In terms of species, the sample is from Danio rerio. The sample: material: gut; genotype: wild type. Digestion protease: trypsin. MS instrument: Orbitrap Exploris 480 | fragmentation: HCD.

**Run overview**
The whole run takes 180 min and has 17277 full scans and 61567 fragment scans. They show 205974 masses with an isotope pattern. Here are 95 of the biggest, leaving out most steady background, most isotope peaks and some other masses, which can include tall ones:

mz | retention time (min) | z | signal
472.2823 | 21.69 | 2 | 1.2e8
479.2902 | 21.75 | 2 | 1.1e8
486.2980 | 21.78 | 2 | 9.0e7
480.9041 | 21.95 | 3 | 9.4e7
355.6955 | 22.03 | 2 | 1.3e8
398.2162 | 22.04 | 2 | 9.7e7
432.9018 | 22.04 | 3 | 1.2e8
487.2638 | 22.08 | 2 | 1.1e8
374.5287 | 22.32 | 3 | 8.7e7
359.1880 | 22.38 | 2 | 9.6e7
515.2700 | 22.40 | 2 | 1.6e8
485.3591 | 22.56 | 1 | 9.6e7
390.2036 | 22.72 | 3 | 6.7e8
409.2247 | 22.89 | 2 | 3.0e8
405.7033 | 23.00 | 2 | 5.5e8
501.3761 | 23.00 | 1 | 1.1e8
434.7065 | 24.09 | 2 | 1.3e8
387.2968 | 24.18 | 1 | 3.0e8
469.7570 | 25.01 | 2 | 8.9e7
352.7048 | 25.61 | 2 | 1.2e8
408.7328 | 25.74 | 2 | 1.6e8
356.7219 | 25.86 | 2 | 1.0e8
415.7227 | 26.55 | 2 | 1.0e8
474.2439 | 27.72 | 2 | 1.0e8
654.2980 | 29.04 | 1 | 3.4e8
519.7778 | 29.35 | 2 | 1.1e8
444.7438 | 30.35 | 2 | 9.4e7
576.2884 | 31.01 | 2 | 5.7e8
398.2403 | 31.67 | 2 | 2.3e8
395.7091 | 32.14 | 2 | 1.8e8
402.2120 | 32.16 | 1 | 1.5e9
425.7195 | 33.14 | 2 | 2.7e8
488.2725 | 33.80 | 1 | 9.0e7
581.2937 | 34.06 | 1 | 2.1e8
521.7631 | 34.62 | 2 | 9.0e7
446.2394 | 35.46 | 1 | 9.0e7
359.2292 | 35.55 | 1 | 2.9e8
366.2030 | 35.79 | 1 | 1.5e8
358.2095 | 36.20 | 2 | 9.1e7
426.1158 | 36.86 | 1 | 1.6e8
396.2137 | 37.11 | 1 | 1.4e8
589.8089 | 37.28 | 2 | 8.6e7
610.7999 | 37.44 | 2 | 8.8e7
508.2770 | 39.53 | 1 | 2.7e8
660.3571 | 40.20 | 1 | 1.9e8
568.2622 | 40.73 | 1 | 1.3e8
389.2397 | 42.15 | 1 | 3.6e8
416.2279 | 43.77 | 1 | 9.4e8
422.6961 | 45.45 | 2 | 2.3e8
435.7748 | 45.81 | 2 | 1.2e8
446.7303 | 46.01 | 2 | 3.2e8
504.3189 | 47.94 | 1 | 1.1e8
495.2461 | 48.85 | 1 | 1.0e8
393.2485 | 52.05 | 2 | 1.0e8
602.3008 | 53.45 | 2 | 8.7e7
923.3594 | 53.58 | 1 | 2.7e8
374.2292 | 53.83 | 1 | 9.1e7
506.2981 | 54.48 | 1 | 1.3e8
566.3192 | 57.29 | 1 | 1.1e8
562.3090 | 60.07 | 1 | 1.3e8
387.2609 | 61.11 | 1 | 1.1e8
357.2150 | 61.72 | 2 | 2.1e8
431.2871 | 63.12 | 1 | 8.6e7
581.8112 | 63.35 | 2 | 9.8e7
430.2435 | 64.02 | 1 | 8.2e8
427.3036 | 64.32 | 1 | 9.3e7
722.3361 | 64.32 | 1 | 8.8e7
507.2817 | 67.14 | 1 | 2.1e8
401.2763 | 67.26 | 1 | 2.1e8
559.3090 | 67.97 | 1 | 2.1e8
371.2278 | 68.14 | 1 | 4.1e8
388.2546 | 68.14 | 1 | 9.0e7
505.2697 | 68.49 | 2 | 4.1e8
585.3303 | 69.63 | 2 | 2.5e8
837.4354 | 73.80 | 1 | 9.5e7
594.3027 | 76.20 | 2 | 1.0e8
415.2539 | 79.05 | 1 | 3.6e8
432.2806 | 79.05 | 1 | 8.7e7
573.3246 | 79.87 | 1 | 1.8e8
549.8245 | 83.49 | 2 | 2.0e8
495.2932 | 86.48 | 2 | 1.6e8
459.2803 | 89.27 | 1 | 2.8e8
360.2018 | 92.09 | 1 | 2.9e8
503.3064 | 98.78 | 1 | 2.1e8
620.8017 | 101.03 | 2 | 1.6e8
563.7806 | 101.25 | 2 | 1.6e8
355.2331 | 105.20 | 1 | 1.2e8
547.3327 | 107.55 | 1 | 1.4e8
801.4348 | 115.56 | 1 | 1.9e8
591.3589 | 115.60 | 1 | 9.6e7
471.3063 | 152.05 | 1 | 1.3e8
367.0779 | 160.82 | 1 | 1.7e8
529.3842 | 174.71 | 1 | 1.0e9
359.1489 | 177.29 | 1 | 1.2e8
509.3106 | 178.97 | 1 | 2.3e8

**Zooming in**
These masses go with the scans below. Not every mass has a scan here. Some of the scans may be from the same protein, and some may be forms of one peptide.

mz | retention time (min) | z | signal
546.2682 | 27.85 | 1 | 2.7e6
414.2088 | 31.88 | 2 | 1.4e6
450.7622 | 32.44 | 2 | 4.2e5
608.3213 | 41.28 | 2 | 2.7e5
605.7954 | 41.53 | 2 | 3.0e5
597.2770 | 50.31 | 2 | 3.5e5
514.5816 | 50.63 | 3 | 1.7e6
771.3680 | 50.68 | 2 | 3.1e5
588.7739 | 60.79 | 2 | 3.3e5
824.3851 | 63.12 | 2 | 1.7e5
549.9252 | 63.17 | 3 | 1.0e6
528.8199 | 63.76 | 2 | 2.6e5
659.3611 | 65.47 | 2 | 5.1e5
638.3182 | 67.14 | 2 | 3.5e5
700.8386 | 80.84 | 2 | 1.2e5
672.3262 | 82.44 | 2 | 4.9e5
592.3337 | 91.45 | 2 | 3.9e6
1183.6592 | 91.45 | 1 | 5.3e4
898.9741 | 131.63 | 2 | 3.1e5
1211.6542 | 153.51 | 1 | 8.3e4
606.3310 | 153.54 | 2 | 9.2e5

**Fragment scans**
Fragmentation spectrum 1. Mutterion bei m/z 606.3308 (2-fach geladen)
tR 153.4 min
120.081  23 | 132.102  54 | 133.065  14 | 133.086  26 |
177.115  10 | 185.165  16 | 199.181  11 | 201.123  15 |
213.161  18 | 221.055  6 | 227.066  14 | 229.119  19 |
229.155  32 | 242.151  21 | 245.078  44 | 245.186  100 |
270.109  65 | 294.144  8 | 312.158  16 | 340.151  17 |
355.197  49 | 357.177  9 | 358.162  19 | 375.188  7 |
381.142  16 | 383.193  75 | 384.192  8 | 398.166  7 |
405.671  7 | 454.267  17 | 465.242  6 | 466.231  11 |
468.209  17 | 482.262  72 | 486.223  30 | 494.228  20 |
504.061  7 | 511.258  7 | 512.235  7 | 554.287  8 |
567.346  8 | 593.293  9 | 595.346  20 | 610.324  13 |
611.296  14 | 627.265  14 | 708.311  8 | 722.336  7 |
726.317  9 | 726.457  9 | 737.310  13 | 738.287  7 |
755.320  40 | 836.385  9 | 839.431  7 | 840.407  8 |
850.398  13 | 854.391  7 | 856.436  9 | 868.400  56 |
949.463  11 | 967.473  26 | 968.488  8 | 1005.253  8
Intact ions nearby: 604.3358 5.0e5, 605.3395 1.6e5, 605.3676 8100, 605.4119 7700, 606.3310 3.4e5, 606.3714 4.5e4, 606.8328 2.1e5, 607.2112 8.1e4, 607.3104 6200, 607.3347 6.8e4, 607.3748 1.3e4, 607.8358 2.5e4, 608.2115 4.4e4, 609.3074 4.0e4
Plausible peptides:
1) EDIQPGDIVLI	99%
From: S-methyl-5'-thioadenosine phosphorylase (mtap, Q7ZV22)
Peak identities:
mz,ion
132.102,y(1)+
227.066,b(2)-H2O+
245.078,b(2)+
245.186,y(2)+
270.109,internal-PGD
340.151,b(3)-H2O+
357.177,internal-DIQ
358.162,b(3)+
383.193,internal-PGDI
398.166,internal-QPGD
468.209,b(4)-H2O+
482.262,internal-PGDIV
486.223,b(4)+
595.346,internal-PGDIVL
737.310,b(7)-H2O+
738.287,b(7)-NH3+
755.320,b(7)+
840.407,a(8)+
850.398,b(8)-H2O+
868.400,b(8)+
949.463,b(9)-H2O+
967.473,b(9)+

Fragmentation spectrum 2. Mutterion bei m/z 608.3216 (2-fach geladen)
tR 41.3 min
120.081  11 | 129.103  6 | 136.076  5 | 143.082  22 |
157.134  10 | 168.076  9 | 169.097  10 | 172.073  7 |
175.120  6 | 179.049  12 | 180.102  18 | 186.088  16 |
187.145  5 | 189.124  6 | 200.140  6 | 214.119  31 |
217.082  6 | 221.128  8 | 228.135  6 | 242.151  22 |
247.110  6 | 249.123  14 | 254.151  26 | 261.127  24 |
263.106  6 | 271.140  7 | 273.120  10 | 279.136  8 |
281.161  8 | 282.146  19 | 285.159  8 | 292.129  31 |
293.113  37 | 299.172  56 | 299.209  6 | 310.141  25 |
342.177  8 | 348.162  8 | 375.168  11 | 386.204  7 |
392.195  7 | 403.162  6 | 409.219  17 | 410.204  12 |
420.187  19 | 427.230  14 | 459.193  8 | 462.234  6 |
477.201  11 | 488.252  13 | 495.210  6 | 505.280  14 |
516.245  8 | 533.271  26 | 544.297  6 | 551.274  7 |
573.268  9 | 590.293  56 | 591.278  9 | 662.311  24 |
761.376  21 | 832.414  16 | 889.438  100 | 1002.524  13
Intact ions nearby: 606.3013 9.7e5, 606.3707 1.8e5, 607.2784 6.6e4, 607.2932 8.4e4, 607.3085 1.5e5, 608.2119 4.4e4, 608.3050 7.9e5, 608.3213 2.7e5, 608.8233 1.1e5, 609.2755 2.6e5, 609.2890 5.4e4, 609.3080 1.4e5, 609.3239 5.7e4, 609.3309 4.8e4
Plausible peptides:
1) AAAIGAVEAASER	99%
From: Pyrroline-5-carboxylate reductase 3 (pycr3, Q5SPD7)
Peak identities:
mz,ion
143.082,b(2)+
175.120,y(1)+
214.119,b(3)+
228.135,internal-GAV
242.151,internal-AIG
462.234,y(4)+
516.245,y(5)-NH3+
533.271,y(5)+
662.311,y(6)+
761.376,y(7)+
832.414,y(8)+
889.438,y(9)+
1002.524,y(10)+

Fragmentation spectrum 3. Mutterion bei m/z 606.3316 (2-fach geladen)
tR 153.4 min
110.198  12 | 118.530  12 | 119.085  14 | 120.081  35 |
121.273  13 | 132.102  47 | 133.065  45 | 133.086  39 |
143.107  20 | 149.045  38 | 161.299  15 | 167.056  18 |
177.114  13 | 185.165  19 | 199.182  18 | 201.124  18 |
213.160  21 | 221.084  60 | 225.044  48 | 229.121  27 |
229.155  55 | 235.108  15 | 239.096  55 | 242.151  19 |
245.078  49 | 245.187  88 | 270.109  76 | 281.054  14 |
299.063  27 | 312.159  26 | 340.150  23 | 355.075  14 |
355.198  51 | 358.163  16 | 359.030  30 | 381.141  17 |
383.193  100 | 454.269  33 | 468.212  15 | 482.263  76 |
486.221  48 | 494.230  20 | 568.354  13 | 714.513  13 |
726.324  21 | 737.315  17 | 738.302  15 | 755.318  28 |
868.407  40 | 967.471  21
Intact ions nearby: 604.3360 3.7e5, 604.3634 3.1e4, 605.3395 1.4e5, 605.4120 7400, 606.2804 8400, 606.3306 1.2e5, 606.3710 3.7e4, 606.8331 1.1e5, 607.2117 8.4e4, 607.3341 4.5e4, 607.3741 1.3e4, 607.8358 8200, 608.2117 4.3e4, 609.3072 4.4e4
The same precursor as scan 1 and at about the same time. Shared peaks include that scan's b(2)+, b(3)+, b(4)+, b(7)+, b(8)+, b(9)+, y(1)+ and y(2)+.
Plausible peptides:
1) EDIQPGDIVLI	99%
From: S-methyl-5'-thioadenosine phosphorylase (mtap, Q7ZV22)
Peak identities:
mz,ion
132.102,y(1)+
245.078,b(2)+
245.187,y(2)+
270.109,internal-PGD
340.150,b(3)-H2O+
358.163,b(3)+
383.193,internal-PGDI
468.212,b(4)-H2O+
482.263,internal-PGDIV
486.221,b(4)+
737.315,b(7)-H2O+
738.302,b(7)-NH3+
755.318,b(7)+
868.407,b(8)+
967.471,b(9)+

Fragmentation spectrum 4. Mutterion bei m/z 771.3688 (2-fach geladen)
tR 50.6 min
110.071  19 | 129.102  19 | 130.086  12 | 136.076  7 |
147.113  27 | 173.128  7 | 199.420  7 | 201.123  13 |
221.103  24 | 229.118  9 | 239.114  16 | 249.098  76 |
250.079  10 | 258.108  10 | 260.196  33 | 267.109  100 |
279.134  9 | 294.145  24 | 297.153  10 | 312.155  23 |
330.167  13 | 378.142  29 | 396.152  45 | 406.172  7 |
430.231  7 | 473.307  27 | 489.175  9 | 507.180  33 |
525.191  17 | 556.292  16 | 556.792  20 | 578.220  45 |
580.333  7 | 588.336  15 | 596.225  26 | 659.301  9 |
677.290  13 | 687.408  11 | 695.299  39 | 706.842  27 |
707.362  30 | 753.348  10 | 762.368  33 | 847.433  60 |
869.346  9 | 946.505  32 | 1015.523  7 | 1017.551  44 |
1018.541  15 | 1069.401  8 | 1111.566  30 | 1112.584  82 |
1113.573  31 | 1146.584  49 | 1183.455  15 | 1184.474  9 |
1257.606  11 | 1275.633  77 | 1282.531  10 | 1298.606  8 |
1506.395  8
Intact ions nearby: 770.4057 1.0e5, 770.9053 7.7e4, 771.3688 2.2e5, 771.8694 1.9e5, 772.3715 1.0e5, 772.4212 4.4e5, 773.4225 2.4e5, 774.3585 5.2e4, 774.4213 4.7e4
Plausible peptides:
1) EHEEAVC(+57.02)VDNVLK	99%
From: S-methyl-5'-thioadenosine phosphorylase (mtap, Q7ZV22)
Peak identities:
mz,ion
110.071,Imm-H
129.102,y(1)-H2O+
130.086,y(1)-NH3+
147.113,y(1)+
239.114,a(2)+
249.098,b(2)-H2O+
260.196,y(2)+
267.109,b(2)+
378.142,b(3)-H2O+
396.152,b(3)+
473.307,y(4)+
489.175,internal-C(+57.02)VDN
507.180,b(4)-H2O+
525.191,b(4)+
578.220,b(5)-H2O+
588.336,y(5)+
596.225,b(5)+
677.290,b(6)-H2O+
687.408,y(6)+
695.299,b(6)+
706.842,y(12)++
762.368,precursor-H2O++
847.433,y(7)+
946.505,y(8)+
1017.551,y(9)+
1146.584,y(10)+
1183.455,b(10)+
1257.606,y(11)-H2O+
1275.633,y(11)+
1282.531,b(11)+

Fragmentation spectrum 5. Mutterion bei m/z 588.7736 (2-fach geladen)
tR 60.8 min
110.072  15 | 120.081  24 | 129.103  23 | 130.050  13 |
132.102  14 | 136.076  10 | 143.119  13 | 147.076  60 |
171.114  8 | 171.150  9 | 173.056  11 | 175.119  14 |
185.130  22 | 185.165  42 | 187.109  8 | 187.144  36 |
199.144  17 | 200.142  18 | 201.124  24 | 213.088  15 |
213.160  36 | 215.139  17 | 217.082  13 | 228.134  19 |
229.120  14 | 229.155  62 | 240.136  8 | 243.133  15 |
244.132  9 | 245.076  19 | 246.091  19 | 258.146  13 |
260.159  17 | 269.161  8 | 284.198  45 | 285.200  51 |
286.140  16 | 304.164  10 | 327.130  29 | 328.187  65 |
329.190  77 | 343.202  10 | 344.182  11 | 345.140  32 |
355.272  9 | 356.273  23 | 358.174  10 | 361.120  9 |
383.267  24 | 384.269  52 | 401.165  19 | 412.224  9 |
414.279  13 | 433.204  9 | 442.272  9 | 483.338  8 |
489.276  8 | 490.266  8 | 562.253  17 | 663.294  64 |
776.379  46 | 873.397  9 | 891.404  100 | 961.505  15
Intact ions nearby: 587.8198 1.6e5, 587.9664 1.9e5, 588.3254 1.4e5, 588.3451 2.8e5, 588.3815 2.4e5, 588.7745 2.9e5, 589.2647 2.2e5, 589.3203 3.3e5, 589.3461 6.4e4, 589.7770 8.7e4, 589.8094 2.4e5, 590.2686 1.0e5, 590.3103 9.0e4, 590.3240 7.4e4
Plausible peptides:
1) DGLDLTEEER	99%
From: Eukaryotic translation initiation factor 2 subunit 1 (eif2s1b, Q9I9E9)
Peak identities:
mz,ion
173.056,b(2)+
175.119,y(1)+
258.146,a(3)+
286.140,b(3)+
304.164,y(2)+
344.182,internal-LTE
401.165,b(4)+
433.204,y(3)+
562.253,y(4)+
663.294,y(5)+
776.379,y(6)+
873.397,b(8)+
891.404,y(7)+

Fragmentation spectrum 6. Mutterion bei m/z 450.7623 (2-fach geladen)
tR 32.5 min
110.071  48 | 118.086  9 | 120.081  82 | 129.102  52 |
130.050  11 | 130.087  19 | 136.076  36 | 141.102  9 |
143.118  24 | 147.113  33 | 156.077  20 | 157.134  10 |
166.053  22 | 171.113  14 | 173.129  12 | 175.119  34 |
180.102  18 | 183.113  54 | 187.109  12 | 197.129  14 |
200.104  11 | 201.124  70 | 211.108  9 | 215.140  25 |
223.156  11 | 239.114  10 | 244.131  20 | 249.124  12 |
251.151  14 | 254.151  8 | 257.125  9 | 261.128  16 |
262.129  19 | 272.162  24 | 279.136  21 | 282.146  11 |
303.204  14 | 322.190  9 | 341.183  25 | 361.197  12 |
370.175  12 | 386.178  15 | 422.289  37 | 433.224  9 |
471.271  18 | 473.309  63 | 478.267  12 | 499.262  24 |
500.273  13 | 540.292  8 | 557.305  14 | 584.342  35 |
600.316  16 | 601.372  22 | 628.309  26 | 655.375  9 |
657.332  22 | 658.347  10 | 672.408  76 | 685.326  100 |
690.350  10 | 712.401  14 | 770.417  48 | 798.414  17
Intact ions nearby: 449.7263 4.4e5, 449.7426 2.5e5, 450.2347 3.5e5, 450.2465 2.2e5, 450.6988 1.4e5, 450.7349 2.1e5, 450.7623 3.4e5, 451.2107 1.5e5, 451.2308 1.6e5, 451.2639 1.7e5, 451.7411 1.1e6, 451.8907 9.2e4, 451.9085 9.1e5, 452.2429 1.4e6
Plausible peptides:
1) EVAQGLGVK	99%
From: S-methyl-5'-thioadenosine phosphorylase (mtap, Q7ZV22)
Peak identities:
mz,ion
129.102,y(1)-H2O+
130.087,y(1)-NH3+
147.113,y(1)+
201.124,a(2)+
211.108,b(2)-H2O+
257.125,internal-AQG
272.162,a(3)+
282.146,b(3)-H2O+
303.204,y(3)+
473.309,y(5)+
584.342,y(6)-NH3+
601.372,y(6)+
655.375,y(7)-NH3+
672.408,y(7)+

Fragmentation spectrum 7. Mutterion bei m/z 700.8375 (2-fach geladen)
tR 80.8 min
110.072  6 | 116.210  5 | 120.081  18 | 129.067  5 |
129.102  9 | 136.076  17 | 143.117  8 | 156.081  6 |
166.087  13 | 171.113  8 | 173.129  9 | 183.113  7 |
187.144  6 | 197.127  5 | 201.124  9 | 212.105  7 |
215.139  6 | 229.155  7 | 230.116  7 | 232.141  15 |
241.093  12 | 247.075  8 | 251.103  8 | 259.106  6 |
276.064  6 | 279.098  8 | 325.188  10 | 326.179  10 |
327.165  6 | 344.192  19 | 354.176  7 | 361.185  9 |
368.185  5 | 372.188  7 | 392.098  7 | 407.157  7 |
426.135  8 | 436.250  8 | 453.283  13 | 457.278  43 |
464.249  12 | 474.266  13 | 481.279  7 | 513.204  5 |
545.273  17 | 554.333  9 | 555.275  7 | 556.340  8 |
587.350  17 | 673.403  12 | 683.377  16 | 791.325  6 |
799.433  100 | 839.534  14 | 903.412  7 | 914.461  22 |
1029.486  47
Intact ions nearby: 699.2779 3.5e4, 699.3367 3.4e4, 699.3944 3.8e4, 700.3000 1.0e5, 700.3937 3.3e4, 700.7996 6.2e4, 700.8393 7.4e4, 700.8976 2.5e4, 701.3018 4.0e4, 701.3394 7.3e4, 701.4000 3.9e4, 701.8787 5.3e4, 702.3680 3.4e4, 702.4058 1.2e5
Plausible peptides:
1) GGSGLDDPDILEGR	99%
From: S-methyl-5'-thioadenosine phosphorylase (mtap, Q7ZV22)
Peak identities:
mz,ion
232.141,y(2)+
241.093,b(4)-H2O+
259.106,b(4)+
344.192,a(5)+
354.176,b(5)-H2O+
361.185,y(3)+
372.188,b(5)+
474.266,y(4)+
587.350,y(5)+
799.433,y(7)+
914.461,y(8)+
1029.486,y(9)+

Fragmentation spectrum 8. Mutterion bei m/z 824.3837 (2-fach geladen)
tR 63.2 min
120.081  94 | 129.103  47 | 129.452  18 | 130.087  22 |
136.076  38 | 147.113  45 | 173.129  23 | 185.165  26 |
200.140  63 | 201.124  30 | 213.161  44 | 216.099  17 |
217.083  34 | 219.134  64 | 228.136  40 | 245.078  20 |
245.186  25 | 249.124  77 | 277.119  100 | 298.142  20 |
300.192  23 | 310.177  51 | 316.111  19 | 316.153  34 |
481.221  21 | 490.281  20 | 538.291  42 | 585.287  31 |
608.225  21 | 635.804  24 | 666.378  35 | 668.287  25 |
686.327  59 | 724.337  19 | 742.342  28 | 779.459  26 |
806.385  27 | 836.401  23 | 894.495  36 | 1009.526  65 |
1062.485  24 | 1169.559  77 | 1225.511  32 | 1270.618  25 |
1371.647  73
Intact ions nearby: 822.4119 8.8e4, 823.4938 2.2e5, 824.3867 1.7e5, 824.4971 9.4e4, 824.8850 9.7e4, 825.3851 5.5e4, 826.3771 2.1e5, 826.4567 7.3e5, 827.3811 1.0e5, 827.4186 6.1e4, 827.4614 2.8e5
Plausible peptides:
1) FETTC(+57.02)DDIKDIYK	99%
From: Rab GDP dissociation inhibitor (gdi2, Q7ZVL9)
Peak identities:
mz,ion
120.081,Imm-F
129.103,y(1)-H2O+
130.087,y(1)-NH3+
136.076,Imm-Y
147.113,y(1)+
249.124,a(2)+
277.119,b(2)+
310.177,y(2)+
538.291,y(4)+
585.287,y(9)++
635.804,y(10)++
666.378,y(5)+
686.327,y(11)++
742.342,y(12)-NH3++
779.459,y(6)+
894.495,y(7)+
1009.526,y(8)+
1169.559,y(9)+
1225.511,b(10)+
1270.618,y(10)+
1371.647,y(11)+

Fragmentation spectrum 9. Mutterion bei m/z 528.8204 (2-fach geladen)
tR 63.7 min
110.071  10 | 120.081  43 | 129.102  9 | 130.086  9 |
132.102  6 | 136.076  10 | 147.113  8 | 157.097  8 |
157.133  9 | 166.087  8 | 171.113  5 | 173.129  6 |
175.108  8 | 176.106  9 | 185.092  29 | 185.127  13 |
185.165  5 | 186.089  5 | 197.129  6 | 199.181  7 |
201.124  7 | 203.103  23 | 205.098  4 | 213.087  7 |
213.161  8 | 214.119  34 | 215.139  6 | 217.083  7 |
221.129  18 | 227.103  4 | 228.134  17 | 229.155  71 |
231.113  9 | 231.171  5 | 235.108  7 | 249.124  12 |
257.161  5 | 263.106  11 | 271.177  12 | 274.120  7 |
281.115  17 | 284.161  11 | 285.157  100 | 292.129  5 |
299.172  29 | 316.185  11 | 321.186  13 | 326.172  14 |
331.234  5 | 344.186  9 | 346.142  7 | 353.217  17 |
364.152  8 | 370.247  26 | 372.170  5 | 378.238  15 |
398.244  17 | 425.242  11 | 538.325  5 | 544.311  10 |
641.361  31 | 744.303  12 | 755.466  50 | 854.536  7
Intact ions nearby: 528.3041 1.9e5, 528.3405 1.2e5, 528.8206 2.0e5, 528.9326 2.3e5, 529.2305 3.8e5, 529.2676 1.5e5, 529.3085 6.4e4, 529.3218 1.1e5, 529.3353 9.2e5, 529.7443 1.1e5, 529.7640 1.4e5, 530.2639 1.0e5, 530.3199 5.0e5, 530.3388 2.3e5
Plausible peptides:
1) TTVPEVVLAK	75%
2) other	25%
From: S-methyl-5'-thioadenosine phosphorylase (mtap, Q7ZV22), if the peptide is right
Peak identities:
mz,ion
129.102,y(1)-H2O+
130.086,y(1)-NH3+
147.113,y(1)+
175.108,a(2)+
185.092,b(2)-H2O+
201.124,y(2)-NH3+
203.103,b(2)+
284.161,b(3)-H2O+
331.234,y(3)+
378.238,y(7)++
755.466,y(7)+
854.536,y(8)+

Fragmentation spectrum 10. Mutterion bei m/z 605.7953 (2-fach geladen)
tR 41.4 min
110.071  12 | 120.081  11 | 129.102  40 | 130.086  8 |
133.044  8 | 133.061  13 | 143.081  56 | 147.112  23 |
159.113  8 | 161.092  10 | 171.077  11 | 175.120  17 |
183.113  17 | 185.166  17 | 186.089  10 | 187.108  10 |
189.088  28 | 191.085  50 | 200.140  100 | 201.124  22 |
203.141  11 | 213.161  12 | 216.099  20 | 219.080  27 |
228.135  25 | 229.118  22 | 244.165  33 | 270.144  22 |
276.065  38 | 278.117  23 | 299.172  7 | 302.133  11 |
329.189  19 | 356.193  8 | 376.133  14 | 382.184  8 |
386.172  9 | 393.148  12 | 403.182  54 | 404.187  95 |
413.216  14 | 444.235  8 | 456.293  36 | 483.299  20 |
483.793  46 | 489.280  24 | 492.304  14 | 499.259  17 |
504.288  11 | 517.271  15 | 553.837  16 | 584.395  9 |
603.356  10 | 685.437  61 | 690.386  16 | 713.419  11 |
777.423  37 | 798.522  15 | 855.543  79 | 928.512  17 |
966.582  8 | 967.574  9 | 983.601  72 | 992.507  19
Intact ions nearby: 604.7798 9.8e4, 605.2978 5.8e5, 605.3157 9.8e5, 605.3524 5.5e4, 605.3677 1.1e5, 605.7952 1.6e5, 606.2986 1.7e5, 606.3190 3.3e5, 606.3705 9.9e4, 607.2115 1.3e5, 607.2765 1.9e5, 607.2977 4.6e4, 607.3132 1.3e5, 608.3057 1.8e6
Plausible peptides:
1) SMSQSSVM(+15.99)LPK	99%
From: S-methyl-5'-thioadenosine phosphorylase (mtap, Q7ZV22)
Peak identities:
mz,ion
129.102,y(1)-H2O+
130.086,y(1)-NH3+
147.112,y(1)+
191.085,a(2)+
219.080,b(2)+
244.165,y(2)+
278.117,a(3)+
444.235,y(8)-H2O++
504.288,y(4)+
603.356,y(5)+
690.386,y(6)+
713.419,y(7)-CH4SO+
777.423,y(7)+
928.512,y(9)-CH4SO+
992.507,y(9)+

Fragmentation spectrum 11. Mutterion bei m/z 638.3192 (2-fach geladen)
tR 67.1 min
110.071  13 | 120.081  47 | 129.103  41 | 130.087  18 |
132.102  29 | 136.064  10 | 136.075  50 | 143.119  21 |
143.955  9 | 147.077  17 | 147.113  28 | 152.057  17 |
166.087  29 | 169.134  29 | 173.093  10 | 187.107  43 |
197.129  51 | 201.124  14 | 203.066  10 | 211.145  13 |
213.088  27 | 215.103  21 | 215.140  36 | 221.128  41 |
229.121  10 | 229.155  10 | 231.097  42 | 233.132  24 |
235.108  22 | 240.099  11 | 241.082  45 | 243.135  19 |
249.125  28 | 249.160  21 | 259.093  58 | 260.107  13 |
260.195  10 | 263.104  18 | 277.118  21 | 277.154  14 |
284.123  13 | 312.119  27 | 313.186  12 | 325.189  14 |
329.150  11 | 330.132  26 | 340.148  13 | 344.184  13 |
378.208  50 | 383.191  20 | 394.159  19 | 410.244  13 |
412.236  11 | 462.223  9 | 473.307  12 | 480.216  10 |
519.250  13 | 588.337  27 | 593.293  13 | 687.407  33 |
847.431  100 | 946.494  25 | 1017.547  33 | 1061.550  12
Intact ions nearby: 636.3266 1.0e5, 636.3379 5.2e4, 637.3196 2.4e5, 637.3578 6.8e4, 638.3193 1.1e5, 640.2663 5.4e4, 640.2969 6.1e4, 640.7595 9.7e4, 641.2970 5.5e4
Compared with scan 4, the neutral mass is about 266.10 Da lighter. The peaks in common include that scan's y(1)+, y(2)+, y(4)+, y(5)+, y(6)+, y(7)+, y(8)+ and y(9)+. Shifted by that mass: scan 4's b(4)+ to 259.093 (b(2)+ here), b(5)+ to 330.132 (b(3)+ here).
Plausible peptides:
1) EEAVC(+57.02)VDNVLK	99%
From: S-methyl-5'-thioadenosine phosphorylase (mtap, Q7ZV22)
Peak identities:
mz,ion
129.103,y(1)-H2O+
130.087,y(1)-NH3+
147.113,y(1)+
231.097,a(2)+
241.082,b(2)-H2O+
259.093,b(2)+
260.195,y(2)+
312.119,b(3)-H2O+
329.150,internal-VDN
330.132,b(3)+
473.307,y(4)+
588.337,y(5)+
687.407,y(6)+
847.431,y(7)+
946.494,y(8)+
1017.547,y(9)+

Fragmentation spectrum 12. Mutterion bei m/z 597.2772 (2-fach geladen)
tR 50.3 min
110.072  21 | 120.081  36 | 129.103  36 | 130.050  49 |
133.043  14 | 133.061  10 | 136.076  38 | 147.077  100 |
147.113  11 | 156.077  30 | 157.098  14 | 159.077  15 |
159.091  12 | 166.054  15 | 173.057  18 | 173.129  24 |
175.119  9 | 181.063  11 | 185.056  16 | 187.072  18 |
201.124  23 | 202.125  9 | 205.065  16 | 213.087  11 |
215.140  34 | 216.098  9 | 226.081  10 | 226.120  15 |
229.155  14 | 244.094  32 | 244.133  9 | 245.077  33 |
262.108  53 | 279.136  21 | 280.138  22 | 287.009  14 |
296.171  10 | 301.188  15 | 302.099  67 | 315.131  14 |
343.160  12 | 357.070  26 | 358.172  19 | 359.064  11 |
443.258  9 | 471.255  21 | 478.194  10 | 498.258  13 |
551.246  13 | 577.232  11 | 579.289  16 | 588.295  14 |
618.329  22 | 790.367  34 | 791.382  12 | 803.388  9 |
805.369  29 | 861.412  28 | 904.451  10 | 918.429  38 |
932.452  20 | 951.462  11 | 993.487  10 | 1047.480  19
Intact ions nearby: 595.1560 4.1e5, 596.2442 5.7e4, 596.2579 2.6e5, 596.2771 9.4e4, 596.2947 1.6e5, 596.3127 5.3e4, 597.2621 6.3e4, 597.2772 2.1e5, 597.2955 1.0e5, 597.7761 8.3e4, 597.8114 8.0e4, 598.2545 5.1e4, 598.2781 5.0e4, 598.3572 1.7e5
Plausible peptides:
1) KNDIFGDAADQ	99%
From: Rab GDP dissociation inhibitor (gdi2, Q7ZVL9)
Peak identities:
mz,ion
120.081,Imm-F
130.050,y(1)-NH3+
147.077,y(1)+
226.120,b(2)-NH3+
244.094,y(2)-H2O+
245.077,y(2)-NH3+
262.108,y(2)+
315.131,y(3)-H2O+
343.160,internal-NDI
358.172,b(3)+
471.255,b(4)+
618.329,b(5)+
790.367,b(7)+
861.412,b(8)+
904.451,a(9)+
932.452,b(9)+
1047.480,b(10)+

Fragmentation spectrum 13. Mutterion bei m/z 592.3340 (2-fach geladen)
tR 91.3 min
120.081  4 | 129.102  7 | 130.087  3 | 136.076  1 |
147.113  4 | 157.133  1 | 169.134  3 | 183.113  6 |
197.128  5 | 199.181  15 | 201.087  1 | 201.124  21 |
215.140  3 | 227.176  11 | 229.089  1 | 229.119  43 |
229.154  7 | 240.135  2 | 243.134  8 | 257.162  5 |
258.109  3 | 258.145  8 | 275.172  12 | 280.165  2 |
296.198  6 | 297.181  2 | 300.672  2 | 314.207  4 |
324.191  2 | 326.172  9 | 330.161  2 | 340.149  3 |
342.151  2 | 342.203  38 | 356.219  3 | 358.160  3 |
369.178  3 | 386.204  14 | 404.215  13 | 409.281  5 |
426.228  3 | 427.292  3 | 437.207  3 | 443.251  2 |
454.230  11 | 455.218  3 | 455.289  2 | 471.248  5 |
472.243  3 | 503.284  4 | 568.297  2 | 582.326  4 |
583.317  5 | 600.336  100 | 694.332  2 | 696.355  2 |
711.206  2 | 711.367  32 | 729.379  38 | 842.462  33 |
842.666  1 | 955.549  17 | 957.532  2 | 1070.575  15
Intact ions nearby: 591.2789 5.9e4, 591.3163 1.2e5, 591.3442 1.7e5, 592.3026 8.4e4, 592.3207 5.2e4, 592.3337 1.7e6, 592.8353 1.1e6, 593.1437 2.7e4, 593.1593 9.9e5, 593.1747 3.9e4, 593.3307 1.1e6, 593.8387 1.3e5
Plausible peptides:
1) LDLLEPVEQK	99%
From: Rab GDP dissociation inhibitor (gdi2, Q7ZVL9)
Peak identities:
mz,ion
129.102,y(1)-H2O+
130.087,y(1)-NH3+
147.113,y(1)+
169.134,internal-PV-CO
197.128,internal-PV
199.181,internal-LL-CO
201.124,a(2)+
215.140,internal-LE-CO
227.176,internal-LL
229.119,b(2)+
243.134,internal-LE
257.162,y(2)-H2O+
258.109,internal-EQ
258.145,y(2)-NH3+
275.172,y(2)+
300.672,y(5)++
314.207,a(3)+
324.191,b(3)-H2O+
326.172,internal-EPV
342.203,b(3)+
356.219,internal-LLE
386.204,y(3)-H2O+
404.215,y(3)+
427.292,a(4)+
454.230,internal-PVEQ
455.218,internal-EPVE
455.289,b(4)+
471.248,internal-DLLE
503.284,y(4)+
582.326,y(5)-H2O+
600.336,y(5)+
711.367,y(6)-H2O+
729.379,y(6)+
842.462,y(7)+
955.549,y(8)+
1070.575,y(9)+

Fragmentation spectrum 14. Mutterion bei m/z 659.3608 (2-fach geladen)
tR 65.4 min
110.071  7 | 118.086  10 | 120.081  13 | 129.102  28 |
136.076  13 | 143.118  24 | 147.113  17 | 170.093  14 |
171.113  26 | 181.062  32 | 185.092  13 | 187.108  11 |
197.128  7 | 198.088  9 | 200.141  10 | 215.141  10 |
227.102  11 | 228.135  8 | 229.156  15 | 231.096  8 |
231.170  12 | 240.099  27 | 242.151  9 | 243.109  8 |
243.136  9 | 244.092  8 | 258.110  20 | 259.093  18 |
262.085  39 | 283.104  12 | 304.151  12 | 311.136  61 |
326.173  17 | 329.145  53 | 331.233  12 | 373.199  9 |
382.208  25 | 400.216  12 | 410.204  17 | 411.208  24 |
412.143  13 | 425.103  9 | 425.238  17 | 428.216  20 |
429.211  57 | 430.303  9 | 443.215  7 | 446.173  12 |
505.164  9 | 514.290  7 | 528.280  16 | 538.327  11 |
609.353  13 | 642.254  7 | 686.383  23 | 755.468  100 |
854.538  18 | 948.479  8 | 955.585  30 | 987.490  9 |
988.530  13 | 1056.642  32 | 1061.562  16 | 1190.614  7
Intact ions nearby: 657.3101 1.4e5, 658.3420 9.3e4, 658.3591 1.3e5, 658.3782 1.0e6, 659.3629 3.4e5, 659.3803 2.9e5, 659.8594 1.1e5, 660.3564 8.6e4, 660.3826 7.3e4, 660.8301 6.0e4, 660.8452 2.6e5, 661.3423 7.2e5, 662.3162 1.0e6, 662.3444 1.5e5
Plausible peptides:
1) NM(+15.99)TTVPEVVLAK	99%
From: S-methyl-5'-thioadenosine phosphorylase (mtap, Q7ZV22)
Peak identities:
mz,ion
129.102,y(1)-H2O+
147.113,y(1)+
198.088,b(2)-CH4SO+
200.141,y(2)-H2O+
262.085,b(2)+
326.173,internal-VPE
331.233,y(3)+
425.238,internal-VPEV
430.303,y(4)+
446.173,b(4)-H2O+
538.327,internal-PEVVL
755.468,y(7)+
854.538,y(8)+
955.585,y(9)+
987.490,b(9)+
1056.642,y(10)+

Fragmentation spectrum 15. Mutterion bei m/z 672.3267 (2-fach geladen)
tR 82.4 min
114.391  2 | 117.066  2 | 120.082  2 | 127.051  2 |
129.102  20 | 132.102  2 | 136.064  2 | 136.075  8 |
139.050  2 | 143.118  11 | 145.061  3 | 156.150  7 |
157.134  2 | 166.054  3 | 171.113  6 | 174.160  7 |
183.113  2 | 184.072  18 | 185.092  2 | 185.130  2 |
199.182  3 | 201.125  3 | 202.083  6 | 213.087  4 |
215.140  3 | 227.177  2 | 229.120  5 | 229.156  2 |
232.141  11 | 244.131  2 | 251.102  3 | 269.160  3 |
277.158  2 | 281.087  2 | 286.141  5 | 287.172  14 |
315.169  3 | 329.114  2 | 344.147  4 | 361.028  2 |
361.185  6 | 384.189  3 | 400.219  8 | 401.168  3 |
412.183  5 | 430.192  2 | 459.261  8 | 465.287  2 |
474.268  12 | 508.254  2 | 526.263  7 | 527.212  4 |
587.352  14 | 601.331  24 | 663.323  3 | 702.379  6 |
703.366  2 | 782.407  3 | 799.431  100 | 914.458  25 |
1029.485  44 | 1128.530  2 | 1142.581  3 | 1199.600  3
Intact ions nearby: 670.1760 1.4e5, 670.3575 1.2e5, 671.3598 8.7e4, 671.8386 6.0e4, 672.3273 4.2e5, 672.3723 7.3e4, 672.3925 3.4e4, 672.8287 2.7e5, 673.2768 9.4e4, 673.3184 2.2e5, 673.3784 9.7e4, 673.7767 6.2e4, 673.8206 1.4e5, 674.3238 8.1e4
Against scan 7, this peptide measures about 57.02 Da lighter. The peaks in common include that scan's y(2)+, y(3)+, y(4)+, y(5)+, y(7)+, y(8)+ and y(9)+. Moved by the same mass: that scan's b(4)+ to 202.083 (b(3)+ here), b(5)+ to 315.169 (b(4)+ here).
Plausible peptides:
1) GSGLDDPDILEGR	99%
From: S-methyl-5'-thioadenosine phosphorylase (mtap, Q7ZV22)
Peak identities:
mz,ion
117.066,a(2)+
127.051,b(2)-H2O+
143.118,internal-GL-CO
145.061,b(2)+
171.113,internal-GL
184.072,b(3)-H2O+
185.092,internal-DP-CO
199.182,internal-IL-CO
201.125,internal-LD-CO
202.083,b(3)+
213.087,internal-DP
227.177,internal-IL
229.120,internal-LD
232.141,y(2)+
286.141,internal-GLD
287.172,a(4)+
315.169,b(4)+
344.147,internal-LDD
361.185,y(3)+
400.219,y(7)++
401.168,internal-GLDD
412.183,b(5)-H2O+
430.192,b(5)+
474.268,y(4)+
527.212,b(6)-H2O+
587.352,y(5)+
663.323,precursor-H2O++
702.379,y(6)+
782.407,y(7)-NH3+
799.431,y(7)+
914.458,y(8)+
1029.485,y(9)+
1142.581,y(10)+
1199.600,y(11)+

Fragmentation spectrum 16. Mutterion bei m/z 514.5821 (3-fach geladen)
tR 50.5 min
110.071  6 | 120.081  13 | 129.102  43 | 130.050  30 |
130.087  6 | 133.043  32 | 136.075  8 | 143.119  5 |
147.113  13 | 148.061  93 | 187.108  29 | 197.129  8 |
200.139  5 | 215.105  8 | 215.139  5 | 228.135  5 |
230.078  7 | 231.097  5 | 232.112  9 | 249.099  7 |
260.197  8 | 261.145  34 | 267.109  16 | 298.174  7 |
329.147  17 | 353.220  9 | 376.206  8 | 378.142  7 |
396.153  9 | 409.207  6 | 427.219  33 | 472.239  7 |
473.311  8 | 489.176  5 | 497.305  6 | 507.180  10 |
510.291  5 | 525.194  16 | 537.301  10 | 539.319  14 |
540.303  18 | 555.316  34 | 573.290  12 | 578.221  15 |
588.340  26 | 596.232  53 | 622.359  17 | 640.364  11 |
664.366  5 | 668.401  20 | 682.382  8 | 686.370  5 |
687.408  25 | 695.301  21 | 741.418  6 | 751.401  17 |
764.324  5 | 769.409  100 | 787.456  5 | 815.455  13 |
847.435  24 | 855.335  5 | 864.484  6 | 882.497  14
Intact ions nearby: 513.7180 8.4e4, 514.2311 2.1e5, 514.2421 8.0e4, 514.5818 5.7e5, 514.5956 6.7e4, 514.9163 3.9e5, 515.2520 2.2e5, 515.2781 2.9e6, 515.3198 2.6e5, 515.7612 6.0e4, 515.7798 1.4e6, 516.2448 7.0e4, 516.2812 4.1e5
Same neutral mass as scan 4, in a different charge state and at about the same time. Shared peaks include scan 4's b(5)+, b(6)+, y(1)+, y(2)+, y(4)+, y(5)+, y(6)+ and y(7)+.
Plausible peptides:
1) EHEEAVC(+57.02)VDNVLK	99%
From: S-methyl-5'-thioadenosine phosphorylase (mtap, Q7ZV22)
Peak identities:
mz,ion
110.071,Imm-H
129.102,y(1)-H2O+
130.087,y(1)-NH3+
133.043,Imm-C(cam)
147.113,y(1)+
249.099,b(2)-H2O+
260.197,y(2)+
267.109,b(2)+
329.147,internal-VDN
378.142,b(3)-H2O+
396.153,b(3)+
473.311,y(4)+
489.176,internal-C(+57.02)VDN
507.180,b(4)-H2O+
525.194,b(4)+
578.221,b(5)-H2O+
588.340,y(5)+
596.232,b(5)+
687.408,y(6)+
695.301,b(6)+
847.435,y(7)+
855.335,b(7)+

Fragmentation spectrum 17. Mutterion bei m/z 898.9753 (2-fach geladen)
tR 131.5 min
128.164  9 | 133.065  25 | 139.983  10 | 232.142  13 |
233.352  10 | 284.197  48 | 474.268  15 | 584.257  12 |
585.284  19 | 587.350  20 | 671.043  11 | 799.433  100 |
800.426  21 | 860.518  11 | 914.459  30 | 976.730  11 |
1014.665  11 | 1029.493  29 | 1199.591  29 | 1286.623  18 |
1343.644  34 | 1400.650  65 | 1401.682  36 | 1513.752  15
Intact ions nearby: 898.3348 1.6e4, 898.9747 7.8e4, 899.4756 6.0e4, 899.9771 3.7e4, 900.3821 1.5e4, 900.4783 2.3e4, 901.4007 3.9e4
Against scan 7, the neutral mass is about 396.28 Da heavier. Shared peaks include scan 7's y(2)+, y(4)+, y(5)+, y(7)+, y(8)+ and y(9)+.
Plausible peptides:
1) IGIIGGSGLDDPDILEGR	99%
From: S-methyl-5'-thioadenosine phosphorylase (mtap, Q7ZV22)
Peak identities:
mz,ion
232.142,y(2)+
284.197,b(3)+
474.268,y(4)+
587.350,y(5)+
799.433,y(7)+
914.459,y(8)+
1029.493,y(9)+
1199.591,y(11)+
1286.623,y(12)+
1343.644,y(13)+
1513.752,y(15)+

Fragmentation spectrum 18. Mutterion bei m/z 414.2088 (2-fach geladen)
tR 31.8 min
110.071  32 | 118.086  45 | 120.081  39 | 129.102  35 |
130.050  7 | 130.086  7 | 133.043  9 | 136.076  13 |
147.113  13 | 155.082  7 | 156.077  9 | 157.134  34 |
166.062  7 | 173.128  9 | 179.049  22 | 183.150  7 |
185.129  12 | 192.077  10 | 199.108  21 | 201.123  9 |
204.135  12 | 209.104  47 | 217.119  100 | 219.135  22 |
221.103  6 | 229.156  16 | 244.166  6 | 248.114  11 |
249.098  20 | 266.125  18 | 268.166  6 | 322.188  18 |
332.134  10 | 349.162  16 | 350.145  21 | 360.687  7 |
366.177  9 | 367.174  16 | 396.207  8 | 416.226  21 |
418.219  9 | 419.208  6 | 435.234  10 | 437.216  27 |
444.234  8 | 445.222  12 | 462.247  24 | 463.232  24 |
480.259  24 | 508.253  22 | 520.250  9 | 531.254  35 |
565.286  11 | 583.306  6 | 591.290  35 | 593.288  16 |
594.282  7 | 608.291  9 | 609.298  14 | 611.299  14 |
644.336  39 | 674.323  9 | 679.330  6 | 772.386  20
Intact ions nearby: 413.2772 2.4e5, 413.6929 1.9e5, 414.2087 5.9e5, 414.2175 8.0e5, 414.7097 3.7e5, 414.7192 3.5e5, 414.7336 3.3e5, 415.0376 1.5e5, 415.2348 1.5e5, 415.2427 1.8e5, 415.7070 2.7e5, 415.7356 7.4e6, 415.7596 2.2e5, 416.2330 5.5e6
Plausible peptides:
1) QHTIMPT	95%
From: S-methyl-5'-thioadenosine phosphorylase (mtap, Q7ZV22)
Peak identities:
mz,ion
110.071,Imm-H
199.108,y(2)-H2O+
217.119,y(2)+
248.114,b(2)-H2O+
249.098,b(2)-NH3+
266.125,b(2)+
349.162,b(3)-H2O+
350.145,b(3)-NH3+
367.174,b(3)+
462.247,b(4)-H2O+
463.232,b(4)-NH3+
480.259,b(4)+
583.306,a(5)+
593.288,b(5)-H2O+
611.299,b(5)+

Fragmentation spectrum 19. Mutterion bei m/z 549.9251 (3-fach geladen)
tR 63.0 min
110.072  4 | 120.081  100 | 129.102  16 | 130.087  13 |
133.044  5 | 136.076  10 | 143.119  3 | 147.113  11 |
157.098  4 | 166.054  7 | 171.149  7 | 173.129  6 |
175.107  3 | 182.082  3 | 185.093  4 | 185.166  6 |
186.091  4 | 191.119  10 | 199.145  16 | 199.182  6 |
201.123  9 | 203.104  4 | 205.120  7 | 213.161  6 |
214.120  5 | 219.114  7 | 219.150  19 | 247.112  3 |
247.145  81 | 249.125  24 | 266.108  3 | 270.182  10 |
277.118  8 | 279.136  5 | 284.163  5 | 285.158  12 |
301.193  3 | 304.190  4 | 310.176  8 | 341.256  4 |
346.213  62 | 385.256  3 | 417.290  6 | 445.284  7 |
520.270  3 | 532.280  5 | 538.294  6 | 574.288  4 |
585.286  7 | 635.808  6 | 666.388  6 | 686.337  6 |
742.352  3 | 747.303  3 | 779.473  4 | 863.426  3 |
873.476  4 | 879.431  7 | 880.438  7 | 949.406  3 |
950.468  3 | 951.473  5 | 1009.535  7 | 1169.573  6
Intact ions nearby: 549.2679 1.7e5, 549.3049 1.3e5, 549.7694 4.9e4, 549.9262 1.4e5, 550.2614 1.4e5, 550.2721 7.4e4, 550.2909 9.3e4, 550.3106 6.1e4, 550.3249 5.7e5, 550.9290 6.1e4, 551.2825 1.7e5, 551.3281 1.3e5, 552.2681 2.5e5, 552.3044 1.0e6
The same neutral mass as scan 8, in a different charge state and at about the same time. The peaks in common include that scan's y(4)+, y(5)+, y(6)+, y(8)+, y(9)+, y(9)++, y(10)++ and y(11)++.
Plausible peptides:
1) FETTC(+57.02)DDIKDIYK	99%
From: Rab GDP dissociation inhibitor (gdi2, Q7ZVL9)
Peak identities:
mz,ion
120.081,Imm-F
129.102,y(1)-H2O+
130.087,y(1)-NH3+
133.044,Imm-C(cam)
136.076,Imm-Y
147.113,y(1)+
249.125,a(2)+
277.118,b(2)+
310.176,y(2)+
520.270,y(4)-H2O+
538.294,y(4)+
585.286,y(9)++
635.808,y(10)++
666.388,y(5)+
686.337,y(11)++
742.352,y(12)-NH3++
779.473,y(6)+
1009.535,y(8)+
1169.573,y(9)+

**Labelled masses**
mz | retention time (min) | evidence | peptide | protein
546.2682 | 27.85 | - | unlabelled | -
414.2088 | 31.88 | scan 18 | QHTIMPT | mtap
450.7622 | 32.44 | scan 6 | EVAQGLGVK | mtap
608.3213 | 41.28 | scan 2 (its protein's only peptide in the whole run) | AAAIGAVEAASER | pycr3 (rests on one peptide)
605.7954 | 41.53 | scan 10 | SMSQSSVM(+15.99)LPK | mtap
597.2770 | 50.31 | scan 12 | KNDIFGDAADQ | gdi2
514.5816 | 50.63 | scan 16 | EHEEAVC(+57.02)VDNVLK | mtap
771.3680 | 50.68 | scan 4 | EHEEAVC(+57.02)VDNVLK | mtap
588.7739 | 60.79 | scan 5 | DGLDLTEEER | eif2s1b
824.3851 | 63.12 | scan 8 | FETTC(+57.02)DDIKDIYK | gdi2
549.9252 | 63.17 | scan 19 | FETTC(+57.02)DDIKDIYK | gdi2
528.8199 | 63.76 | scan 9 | TTVPEVVLAK (uncertain) | mtap, if the peptide is right
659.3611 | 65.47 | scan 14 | NM(+15.99)TTVPEVVLAK | mtap
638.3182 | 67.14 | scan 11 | EEAVC(+57.02)VDNVLK | mtap
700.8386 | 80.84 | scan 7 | GGSGLDDPDILEGR | mtap
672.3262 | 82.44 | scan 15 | GSGLDDPDILEGR | mtap
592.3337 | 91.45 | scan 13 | LDLLEPVEQK | gdi2
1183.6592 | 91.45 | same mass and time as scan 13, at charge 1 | LDLLEPVEQK | gdi2
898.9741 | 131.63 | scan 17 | IGIIGGSGLDDPDILEGR | mtap
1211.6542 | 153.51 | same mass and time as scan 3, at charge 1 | EDIQPGDIVLI | mtap
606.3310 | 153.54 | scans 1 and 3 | EDIQPGDIVLI | mtap

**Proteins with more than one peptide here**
- Scans 1, 3, 4, 6, 7, 10, 11, 14, 15, 16, 17 and 18: 10 peptides of S-methyl-5'-thioadenosine phosphorylase (mtap, Q7ZV22). These scans cover residues 9-26, 61-67, 97-107, 151-159, 192-203, 223-235 and 269-279 of its 280 residues. Scan 9 may belong here too.
- Scans 8, 12, 13 and 19: 3 peptides of Rab GDP dissociation inhibitor (gdi2, Q7ZVL9). These scans cover residues 370-379, 410-422 and 438-448 of its 448 residues.